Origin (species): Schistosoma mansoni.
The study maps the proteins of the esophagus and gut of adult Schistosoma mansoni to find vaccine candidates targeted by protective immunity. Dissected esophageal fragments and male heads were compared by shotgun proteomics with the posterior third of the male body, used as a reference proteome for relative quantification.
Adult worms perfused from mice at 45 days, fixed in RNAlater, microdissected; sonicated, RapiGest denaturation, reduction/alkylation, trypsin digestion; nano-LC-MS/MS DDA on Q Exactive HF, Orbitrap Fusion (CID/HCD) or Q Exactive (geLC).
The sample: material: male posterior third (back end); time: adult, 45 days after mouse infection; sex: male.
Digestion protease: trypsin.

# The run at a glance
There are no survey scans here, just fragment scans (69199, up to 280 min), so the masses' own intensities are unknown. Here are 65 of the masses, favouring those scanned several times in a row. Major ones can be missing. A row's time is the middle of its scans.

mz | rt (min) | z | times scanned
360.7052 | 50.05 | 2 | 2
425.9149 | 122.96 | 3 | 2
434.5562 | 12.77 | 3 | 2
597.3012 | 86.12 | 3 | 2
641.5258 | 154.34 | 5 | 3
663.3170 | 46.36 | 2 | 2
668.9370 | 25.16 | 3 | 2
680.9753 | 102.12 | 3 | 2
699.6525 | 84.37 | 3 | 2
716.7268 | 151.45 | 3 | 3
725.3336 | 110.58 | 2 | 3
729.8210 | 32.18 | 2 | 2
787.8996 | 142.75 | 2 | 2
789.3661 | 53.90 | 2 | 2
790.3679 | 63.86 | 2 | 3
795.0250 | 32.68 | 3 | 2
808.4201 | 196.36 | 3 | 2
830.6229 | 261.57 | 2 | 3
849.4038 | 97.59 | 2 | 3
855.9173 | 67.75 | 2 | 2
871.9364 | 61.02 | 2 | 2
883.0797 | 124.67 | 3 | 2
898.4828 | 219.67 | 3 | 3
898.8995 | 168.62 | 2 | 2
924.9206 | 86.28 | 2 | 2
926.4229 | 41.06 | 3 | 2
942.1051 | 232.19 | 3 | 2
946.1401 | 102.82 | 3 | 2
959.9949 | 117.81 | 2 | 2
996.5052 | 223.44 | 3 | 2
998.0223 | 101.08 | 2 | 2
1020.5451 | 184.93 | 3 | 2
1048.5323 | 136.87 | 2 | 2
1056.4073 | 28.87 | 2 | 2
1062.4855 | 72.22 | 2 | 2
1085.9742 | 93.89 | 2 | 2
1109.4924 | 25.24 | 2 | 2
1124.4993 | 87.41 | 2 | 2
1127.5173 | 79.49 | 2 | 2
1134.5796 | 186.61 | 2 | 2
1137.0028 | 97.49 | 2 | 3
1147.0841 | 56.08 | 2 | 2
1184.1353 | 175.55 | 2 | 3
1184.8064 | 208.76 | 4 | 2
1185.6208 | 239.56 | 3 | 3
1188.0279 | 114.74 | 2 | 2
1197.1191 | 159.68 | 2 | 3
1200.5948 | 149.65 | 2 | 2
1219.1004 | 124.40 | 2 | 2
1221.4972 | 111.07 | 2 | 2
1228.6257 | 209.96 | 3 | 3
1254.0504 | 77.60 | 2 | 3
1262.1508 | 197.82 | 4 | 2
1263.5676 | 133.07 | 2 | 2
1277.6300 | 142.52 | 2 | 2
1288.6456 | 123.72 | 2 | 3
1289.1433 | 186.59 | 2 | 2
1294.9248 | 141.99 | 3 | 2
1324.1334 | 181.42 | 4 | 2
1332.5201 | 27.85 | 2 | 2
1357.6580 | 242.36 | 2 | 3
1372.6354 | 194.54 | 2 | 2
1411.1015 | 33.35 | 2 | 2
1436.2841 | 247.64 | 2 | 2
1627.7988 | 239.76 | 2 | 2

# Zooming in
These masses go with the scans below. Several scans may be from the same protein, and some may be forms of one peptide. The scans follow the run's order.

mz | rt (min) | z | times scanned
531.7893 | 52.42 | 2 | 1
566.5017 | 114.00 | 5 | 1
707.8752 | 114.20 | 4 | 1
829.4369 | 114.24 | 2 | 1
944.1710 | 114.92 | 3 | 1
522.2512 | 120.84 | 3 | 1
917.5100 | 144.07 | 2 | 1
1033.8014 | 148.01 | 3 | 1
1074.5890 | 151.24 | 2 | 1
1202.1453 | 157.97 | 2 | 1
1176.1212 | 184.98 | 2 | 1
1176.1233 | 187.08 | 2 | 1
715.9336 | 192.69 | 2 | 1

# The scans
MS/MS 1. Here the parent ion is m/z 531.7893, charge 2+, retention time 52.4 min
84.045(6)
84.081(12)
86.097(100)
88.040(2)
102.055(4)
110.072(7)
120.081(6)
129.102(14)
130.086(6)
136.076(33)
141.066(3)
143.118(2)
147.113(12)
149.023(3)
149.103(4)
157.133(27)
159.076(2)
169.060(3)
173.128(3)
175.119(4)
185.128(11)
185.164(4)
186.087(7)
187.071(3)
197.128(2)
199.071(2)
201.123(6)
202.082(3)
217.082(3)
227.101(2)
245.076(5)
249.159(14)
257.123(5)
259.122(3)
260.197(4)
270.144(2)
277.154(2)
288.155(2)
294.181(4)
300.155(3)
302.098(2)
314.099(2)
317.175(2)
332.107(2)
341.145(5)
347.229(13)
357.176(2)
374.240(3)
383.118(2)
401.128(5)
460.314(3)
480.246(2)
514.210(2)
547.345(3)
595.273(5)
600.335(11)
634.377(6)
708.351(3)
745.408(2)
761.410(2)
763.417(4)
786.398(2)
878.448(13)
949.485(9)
Fragment annotation:
84.045 imm E-H2O
84.081 imm K-NH3
86.097 imm L/I
88.040 imm D
102.055 imm E
129.102 y1-H2O
130.086 y1-NH3
147.113 y1
157.133 a2
159.076 internal-AD-CO
173.128 internal-SI-CO
185.128 b2
187.071 internal-AD
199.071 internal-ES-H2O
201.123 internal-SI
217.082 internal-ES
245.076 internal-DE
260.197 y2
270.144 internal-SSI-H2O
288.155 internal-SSI
300.155 b3
314.099 internal-DES-H2O
332.107 internal-DES
347.229 y3
460.314 y4
547.345 y5
634.377 y6
745.408 y7-H2O
763.417 y7
878.448 y8
949.485 y9
Candidate peptides:
1. LADESSISLK: 99%

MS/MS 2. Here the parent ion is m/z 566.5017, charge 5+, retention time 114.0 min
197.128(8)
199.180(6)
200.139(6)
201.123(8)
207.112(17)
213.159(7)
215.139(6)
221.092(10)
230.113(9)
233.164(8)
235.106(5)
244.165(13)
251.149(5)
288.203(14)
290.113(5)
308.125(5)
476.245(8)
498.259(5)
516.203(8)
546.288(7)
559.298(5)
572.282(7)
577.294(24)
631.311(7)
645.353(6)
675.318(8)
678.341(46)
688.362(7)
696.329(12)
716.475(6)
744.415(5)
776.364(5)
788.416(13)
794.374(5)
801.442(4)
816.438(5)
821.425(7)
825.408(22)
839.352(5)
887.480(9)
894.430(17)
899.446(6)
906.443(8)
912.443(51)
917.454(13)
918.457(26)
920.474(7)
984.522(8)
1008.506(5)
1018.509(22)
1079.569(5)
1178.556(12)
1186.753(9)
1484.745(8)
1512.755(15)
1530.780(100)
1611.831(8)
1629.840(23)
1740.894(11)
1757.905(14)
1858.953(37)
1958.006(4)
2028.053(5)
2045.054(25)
Fragment annotation:
696.329 y5
1079.569 y18^2
1178.556 y9
1512.755 y12-H2O
1530.780 y12
1611.831 y13-H2O
1629.840 y13
1740.894 y14-NH3
1757.905 y14
1858.953 y15
1958.006 y16
2045.054 y17
Candidate peptides:
1. VGYTHLLSVTQVPVRPFTHTQYER: 90%
Probable second peptide in the scan: GYSFTTTAER (2+), giving b2 221.092, b3 308.125, y4 476.245, y5 577.294, y6 678.341, y7 825.408, y8 912.443

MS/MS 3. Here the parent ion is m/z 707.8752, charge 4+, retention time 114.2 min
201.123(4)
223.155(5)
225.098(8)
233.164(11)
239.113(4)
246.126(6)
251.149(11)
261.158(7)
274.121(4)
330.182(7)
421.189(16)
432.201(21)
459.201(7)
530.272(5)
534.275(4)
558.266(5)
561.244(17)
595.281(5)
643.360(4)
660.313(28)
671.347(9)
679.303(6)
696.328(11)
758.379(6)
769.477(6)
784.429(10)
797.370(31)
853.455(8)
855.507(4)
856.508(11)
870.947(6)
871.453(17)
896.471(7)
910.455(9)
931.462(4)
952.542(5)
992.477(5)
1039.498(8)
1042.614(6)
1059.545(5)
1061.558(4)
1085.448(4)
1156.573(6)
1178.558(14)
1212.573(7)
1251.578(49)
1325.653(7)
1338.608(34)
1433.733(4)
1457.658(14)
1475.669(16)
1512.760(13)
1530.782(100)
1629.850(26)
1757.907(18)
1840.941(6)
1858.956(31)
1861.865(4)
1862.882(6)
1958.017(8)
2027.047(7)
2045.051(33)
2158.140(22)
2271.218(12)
The same neutral mass as scan 2, in a different charge state and at about the same time. Recurring here: scan 2's y5, y9, y12, y13, y14, y15, y16 and y17.
Fragment annotation:
201.123 internal-LS
223.155 internal-HL-CO
239.113 internal-TH
251.149 internal-HL
459.201 y7-NH3^2
530.272 a5
558.266 b5
595.281 y4
671.347 b6
679.303 y5-NH3
696.328 y5
784.429 b7
853.455 b8-H2O
870.947 y14-NH3^2
1178.558 y9
1433.733 y11
1512.760 y12-H2O
1530.782 y12
1629.850 y13
1757.907 y14
1840.941 y15-H2O
1858.956 y15
1958.017 y16
2027.047 y17-H2O
2045.051 y17
2158.140 y18
2271.218 y19
Candidate peptides:
1. VGYTHLLSVTQVPVRPFTHTQYER: 99%
Probable second peptide in the scan: LFC(+57.02)ILHSPDELHVEPC(+57.02)R (3+), giving b2 261.158, b3 421.189, y3 432.201, b4 534.275, y4 561.244, y5 660.313, y6 797.370, b7 871.453, y7 910.455, y8 1039.498, b10 1212.573, y10 1251.578, b11 1325.653, y11 1338.608, y12 1475.669, y15 1861.865

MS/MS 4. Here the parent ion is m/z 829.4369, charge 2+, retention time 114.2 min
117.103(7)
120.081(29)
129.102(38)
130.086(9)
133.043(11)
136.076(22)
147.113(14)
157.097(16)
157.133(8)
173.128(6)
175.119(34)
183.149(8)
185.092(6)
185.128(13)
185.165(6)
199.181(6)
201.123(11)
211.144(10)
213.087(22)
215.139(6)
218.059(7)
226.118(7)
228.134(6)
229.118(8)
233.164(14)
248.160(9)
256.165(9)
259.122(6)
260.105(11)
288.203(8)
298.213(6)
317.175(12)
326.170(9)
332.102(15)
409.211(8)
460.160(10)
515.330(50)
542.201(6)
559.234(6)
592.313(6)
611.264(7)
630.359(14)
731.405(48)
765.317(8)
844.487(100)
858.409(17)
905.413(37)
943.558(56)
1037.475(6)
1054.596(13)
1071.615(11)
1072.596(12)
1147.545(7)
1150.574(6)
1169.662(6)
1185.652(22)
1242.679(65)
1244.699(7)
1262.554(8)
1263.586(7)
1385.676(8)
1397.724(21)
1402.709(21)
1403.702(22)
Fragment annotation:
129.102 a2
133.043 imm C(cam)
157.097 b2
175.119 y1
215.139 internal-LT
218.059 internal-C(+57.02)G
228.134 internal-QV
256.165 b3
260.105 internal-VC(+57.02)
288.203 y2
332.102 internal-C(+57.02)GN
460.160 internal-C(+57.02)GNQ
515.330 y4
630.359 y5
731.405 y6
844.487 y7
943.558 y8
1054.596 y9-NH3
1071.615 y9
1185.652 y10
1242.679 y11
1385.676 y12-NH3
1402.709 y12
1403.702 y12 iso1
Candidate peptides:
1. GVVC(+57.02)GNQVLTDNLLR: 99%

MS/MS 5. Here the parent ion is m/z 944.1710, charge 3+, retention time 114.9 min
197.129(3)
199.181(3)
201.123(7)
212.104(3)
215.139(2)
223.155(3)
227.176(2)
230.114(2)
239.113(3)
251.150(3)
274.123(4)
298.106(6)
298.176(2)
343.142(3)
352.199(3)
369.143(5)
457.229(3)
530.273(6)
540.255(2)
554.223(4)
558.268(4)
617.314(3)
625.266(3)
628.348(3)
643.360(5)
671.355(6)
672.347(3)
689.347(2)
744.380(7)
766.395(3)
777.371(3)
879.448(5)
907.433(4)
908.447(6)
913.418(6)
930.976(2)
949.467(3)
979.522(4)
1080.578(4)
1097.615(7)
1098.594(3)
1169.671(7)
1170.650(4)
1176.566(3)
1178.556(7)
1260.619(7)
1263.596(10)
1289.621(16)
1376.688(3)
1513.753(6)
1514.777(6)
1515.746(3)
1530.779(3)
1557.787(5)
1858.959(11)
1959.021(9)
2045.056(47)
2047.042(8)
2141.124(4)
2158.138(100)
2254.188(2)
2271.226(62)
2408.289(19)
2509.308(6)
Fragment annotation:
197.129 internal-VP
199.181 internal-LL-CO
201.123 internal-LS
212.104 internal-TQ-H2O
223.155 internal-HL-CO
227.176 internal-LL
230.114 internal-TQ
239.113 internal-TH
251.150 internal-HL
352.199 internal-THL
530.273 a5
540.255 b5-H2O
558.268 b5
643.360 a6
671.355 b6
879.448 y14^2
979.522 y16^2
1178.556 y9
1513.753 y12-NH3
1530.779 y12
1858.959 y15
2045.056 y17
2141.124 y18-NH3
2158.138 y18
2254.188 y19-NH3
2271.226 y19
2408.289 y20
2509.308 y21
Candidate peptides:
1. VGYTHLLSVTQVPVRPFTHTQYER with an M+2 precursor: 90%

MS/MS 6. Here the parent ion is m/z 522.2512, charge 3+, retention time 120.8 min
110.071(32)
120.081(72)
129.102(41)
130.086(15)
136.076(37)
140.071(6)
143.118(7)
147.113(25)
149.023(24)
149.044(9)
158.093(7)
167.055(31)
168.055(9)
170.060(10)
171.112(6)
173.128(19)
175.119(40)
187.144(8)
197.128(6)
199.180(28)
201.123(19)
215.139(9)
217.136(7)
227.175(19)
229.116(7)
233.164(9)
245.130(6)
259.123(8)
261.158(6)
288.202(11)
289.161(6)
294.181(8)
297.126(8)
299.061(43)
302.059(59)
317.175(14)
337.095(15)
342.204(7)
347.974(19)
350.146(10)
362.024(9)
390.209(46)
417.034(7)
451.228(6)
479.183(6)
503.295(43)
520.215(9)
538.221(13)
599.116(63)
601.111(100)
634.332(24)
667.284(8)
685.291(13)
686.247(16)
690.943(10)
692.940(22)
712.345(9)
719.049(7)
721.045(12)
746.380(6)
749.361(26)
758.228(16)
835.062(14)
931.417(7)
Fragment annotation:
110.071 imm H
120.081 imm F
158.093 y1-NH3
175.119 y1
289.161 y2
350.146 b3-H2O
390.209 y3
503.295 y4
538.221 b5-H2O
634.332 y5
685.291 b6-H2O
749.361 y6
931.417 b8
Candidate peptides:
1. ETHSTFLDMLTNR: 99%

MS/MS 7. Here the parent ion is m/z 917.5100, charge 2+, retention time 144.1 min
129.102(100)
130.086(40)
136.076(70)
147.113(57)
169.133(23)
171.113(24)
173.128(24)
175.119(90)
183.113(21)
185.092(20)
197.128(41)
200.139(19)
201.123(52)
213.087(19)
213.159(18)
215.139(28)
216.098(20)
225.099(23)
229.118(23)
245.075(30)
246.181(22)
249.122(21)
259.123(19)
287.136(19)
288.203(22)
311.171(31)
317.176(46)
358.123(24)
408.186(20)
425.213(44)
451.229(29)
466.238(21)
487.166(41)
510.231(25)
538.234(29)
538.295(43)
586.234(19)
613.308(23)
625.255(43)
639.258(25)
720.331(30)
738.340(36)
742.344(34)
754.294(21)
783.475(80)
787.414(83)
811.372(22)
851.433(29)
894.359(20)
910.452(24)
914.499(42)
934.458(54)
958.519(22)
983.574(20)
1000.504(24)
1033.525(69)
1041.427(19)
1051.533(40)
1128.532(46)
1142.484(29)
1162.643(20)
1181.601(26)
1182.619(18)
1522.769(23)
Fragment annotation:
129.102 y1-H2O
130.086 y1-NH3
147.113 y1
246.181 y2
311.171 internal-PVN
425.213 internal-PVNN
510.231 a5
538.234 b5
538.295 internal-PVNNL
625.255 b6
720.331 b7-H2O
738.340 b7
783.475 y7
851.433 b8
934.458 b9-H2O
983.574 y9
1033.525 b10-H2O
1051.533 b10
Candidate peptides:
1. DDGLHSLITVPVNNLVK: 90%

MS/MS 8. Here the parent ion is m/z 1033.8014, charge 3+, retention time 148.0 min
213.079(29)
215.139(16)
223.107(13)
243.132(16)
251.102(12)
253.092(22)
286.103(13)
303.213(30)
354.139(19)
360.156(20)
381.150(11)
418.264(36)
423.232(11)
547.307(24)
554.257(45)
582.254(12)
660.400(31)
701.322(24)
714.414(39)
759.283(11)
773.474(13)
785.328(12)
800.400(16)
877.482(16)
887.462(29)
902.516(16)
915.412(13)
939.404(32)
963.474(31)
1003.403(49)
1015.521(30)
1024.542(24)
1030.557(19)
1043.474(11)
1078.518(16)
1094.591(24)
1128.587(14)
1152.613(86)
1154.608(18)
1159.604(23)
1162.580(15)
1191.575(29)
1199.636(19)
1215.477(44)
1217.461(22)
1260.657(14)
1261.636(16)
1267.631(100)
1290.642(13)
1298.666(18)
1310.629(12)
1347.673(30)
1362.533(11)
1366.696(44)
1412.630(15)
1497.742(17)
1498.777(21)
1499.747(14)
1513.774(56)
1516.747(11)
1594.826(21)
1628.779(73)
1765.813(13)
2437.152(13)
Fragment annotation:
215.139 a2
243.132 b2
303.213 y2
547.307 y4-H2O
963.474 y7
1078.518 y8
1191.575 y9
1290.642 y10
Candidate peptides:
1. ELGSEC(+57.02)GVEFDEENTLVIDHFNFDKR: 60%

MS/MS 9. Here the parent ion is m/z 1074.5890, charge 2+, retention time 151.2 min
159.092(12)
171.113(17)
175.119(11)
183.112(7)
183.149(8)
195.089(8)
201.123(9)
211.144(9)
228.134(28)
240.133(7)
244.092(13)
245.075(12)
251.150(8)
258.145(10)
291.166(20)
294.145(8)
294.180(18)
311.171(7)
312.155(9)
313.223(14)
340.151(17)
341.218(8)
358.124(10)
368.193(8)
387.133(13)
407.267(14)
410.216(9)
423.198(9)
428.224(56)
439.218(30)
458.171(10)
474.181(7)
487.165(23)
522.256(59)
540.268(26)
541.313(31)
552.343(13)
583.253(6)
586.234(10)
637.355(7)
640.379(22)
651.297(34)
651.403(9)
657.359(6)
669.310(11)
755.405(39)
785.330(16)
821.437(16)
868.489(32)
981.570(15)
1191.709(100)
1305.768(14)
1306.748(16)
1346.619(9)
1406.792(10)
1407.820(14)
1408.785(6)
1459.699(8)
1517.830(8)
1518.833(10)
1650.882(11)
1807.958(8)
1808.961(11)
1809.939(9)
Fragment annotation:
171.113 b2
183.112 internal-IS-H2O
183.149 internal-PL-CO
195.089 internal-HG
201.123 internal-IS
211.144 internal-PL
228.134 b3
240.133 internal-GIS-H2O
244.092 internal-DQ
251.150 internal-LH
258.145 internal-GIS
291.166 y3
313.223 a4
341.218 b4
410.216 y4-H2O
428.224 y4
541.313 y5
640.379 y6
651.403 internal-PLLIDV
755.405 y7
868.489 y8
981.570 y9
1191.709 y11
1305.768 y12
1406.792 y13
1517.830 y14-NH3
1518.833 y14-NH3 iso1
1807.958 y17
1808.961 y17 iso1
Candidate peptides:
1. GIGISADQTNPLLIDVLHGSK: 99%

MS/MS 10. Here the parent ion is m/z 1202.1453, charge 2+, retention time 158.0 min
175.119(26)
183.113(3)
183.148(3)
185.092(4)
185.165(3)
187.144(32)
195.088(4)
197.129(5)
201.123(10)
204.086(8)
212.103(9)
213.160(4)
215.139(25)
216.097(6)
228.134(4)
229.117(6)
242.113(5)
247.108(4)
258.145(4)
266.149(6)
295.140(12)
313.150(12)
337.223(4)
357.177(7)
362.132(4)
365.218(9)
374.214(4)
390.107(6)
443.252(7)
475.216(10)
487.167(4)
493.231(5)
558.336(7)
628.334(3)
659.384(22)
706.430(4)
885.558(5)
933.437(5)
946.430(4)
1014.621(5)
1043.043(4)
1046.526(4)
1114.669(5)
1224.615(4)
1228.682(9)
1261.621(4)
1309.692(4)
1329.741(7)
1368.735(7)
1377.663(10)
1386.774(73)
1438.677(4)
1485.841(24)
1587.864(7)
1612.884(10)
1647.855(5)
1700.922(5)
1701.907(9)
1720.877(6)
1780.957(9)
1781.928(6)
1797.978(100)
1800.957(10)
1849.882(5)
Fragment annotation:
175.119 y1
183.113 internal-TV-H2O
187.144 a2
197.129 b2-H2O
201.123 internal-TV
212.103 internal-PN
215.139 b2
216.097 internal-NT
229.117 internal-ID
258.145 internal-TVG
295.140 internal-PNT-H2O
313.150 internal-PNT
374.214 y3
443.252 b4
558.336 y5
659.384 y6
885.558 y8
1114.669 y10
1228.682 y11
1329.741 y12
1386.774 y13
1485.841 y14
1700.922 y16
1780.957 y17-NH3
1797.978 y17
Candidate peptides:
1. TIIDYPNTVGTNTQLITALQAR: 99%

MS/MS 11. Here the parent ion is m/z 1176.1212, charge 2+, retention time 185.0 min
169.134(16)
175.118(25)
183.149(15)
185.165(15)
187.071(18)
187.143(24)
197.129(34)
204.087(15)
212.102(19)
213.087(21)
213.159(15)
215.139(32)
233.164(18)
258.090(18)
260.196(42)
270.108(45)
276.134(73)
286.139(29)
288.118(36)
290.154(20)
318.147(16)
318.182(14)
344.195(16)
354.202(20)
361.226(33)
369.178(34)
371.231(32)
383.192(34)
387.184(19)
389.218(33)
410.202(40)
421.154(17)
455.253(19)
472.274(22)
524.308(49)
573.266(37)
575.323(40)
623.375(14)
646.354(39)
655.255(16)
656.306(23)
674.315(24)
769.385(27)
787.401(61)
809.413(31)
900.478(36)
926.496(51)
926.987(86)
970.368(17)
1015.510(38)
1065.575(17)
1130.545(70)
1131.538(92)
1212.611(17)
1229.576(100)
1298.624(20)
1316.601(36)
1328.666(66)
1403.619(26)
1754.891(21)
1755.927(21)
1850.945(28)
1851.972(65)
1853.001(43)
Fragment annotation:
260.196 y2
286.139 b3
369.178 b4-H2O
387.184 b4
524.308 y4
623.375 y5
926.496 y16^2
1065.575 y9
1754.891 y15
1851.972 y16
Candidate peptides:
1. VGETLPPSQYTILDDVVYTIK: 90%

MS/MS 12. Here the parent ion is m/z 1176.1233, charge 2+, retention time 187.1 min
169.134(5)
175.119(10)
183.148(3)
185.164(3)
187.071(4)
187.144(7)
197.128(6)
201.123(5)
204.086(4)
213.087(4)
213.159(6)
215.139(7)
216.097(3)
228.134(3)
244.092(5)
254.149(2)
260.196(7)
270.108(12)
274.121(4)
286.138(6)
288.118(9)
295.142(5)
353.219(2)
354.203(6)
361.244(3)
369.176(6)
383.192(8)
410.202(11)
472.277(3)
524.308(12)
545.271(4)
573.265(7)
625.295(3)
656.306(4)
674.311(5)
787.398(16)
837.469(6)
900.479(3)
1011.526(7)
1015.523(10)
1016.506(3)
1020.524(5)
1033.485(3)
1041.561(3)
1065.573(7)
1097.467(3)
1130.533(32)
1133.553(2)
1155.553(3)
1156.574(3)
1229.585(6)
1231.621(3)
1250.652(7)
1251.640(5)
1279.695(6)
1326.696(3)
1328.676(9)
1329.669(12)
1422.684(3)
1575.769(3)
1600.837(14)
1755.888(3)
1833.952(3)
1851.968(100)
The same precursor as scan 11, but 2 min later. Shared peaks include that scan's b3, y2, y4, y9 and y16.
Fragment annotation:
260.196 y2
270.108 internal-GET-H2O
286.138 b3
288.118 internal-GET
361.244 y3
369.176 b4-H2O
410.202 internal-PPSQ
524.308 y4
573.265 internal-PPSQY
674.311 internal-PPSQYT
837.469 y7
1065.573 y9
1155.553 b11-H2O
1833.952 y16-H2O
1851.968 y16
Candidate peptides:
1. VGETLPPSQYTILDDVVYTIK: 90%

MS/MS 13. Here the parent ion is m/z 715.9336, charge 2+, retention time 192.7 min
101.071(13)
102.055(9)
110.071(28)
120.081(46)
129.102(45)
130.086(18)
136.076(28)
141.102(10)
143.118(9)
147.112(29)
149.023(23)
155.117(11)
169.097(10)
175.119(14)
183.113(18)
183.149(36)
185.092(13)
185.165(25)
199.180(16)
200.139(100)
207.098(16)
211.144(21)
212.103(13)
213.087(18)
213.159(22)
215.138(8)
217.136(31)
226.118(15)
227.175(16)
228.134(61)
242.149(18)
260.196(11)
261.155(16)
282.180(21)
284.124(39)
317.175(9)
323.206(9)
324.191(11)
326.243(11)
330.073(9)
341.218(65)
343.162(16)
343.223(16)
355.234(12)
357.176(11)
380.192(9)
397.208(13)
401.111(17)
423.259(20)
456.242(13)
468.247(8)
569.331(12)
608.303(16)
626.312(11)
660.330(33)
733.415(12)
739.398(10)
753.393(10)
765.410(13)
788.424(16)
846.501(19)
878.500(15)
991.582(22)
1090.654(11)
Fragment annotation:
102.055 imm E
129.102 y1-H2O
130.086 y1-NH3
136.076 imm Y
147.112 y1
200.139 a2
228.134 b2
260.196 y2
323.206 b3-H2O
324.191 b3-NH3
326.243 internal-LLV
341.218 b3
343.162 internal-ENV
357.176 internal-LEN
423.259 y3
456.242 internal-LENV
765.410 y6
878.500 y7
991.582 y8
1090.654 y9
Candidate peptides:
1. NLLVLLENVYIK: 99%

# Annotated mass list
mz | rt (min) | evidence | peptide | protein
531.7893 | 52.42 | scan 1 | LADESSISLK | Dolichyl-diphosphooligosaccharide--protein glycosyltransferase 48 kDa subunit (G4V7R9)
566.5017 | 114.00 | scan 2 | VGYTHLLSVTQVPVRPFTHTQYER | Dolichyl-diphosphooligosaccharide--protein glycosyltransferase 48 kDa subunit (G4V7R9)
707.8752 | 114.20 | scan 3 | VGYTHLLSVTQVPVRPFTHTQYER | Dolichyl-diphosphooligosaccharide--protein glycosyltransferase 48 kDa subunit (G4V7R9)
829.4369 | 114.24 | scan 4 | GVVC(+57.02)GNQVLTDNLLR | Dolichyl-diphosphooligosaccharide--protein glycosyltransferase 48 kDa subunit (G4V7R9)
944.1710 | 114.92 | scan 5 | VGYTHLLSVTQVPVRPFTHTQYER with an M+2 precursor | Dolichyl-diphosphooligosaccharide--protein glycosyltransferase 48 kDa subunit (G4V7R9)
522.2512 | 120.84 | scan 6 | ETHSTFLDMLTNR | Dolichyl-diphosphooligosaccharide--protein glycosyltransferase 48 kDa subunit (G4V7R9)
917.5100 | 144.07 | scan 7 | DDGLHSLITVPVNNLVK | Dolichyl-diphosphooligosaccharide--protein glycosyltransferase 48 kDa subunit (G4V7R9)
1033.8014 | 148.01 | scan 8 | ELGSEC(+57.02)GVEFDEENTLVIDHFNFDKR (uncertain) | Dolichyl-diphosphooligosaccharide--protein glycosyltransferase 48 kDa subunit (G4V7R9), if the peptide is right
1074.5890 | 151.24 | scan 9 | GIGISADQTNPLLIDVLHGSK | Dolichyl-diphosphooligosaccharide--protein glycosyltransferase 48 kDa subunit (G4V7R9)
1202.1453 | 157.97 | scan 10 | TIIDYPNTVGTNTQLITALQAR | Dolichyl-diphosphooligosaccharide--protein glycosyltransferase 48 kDa subunit (G4V7R9)
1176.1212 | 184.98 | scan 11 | VGETLPPSQYTILDDVVYTIK | Dolichyl-diphosphooligosaccharide--protein glycosyltransferase 48 kDa subunit (G4V7R9)
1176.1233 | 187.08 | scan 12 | VGETLPPSQYTILDDVVYTIK | Dolichyl-diphosphooligosaccharide--protein glycosyltransferase 48 kDa subunit (G4V7R9)
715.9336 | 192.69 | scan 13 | NLLVLLENVYIK | Dolichyl-diphosphooligosaccharide--protein glycosyltransferase 48 kDa subunit (G4V7R9)

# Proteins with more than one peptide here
- Scans 1, 2, 3, 4, 5, 6, 7, 9, 10, 11, 12 and 13: 9 peptides of Dolichyl-diphosphooligosaccharide--protein glycosyltransferase 48 kDa subunit (G4V7R9). These scans cover residues 23-47, 55-64, 143-159, 176-196, 206-227, 257-271, 290-310 and 372-395 of its 432 residues. Scan 8 may belong here too.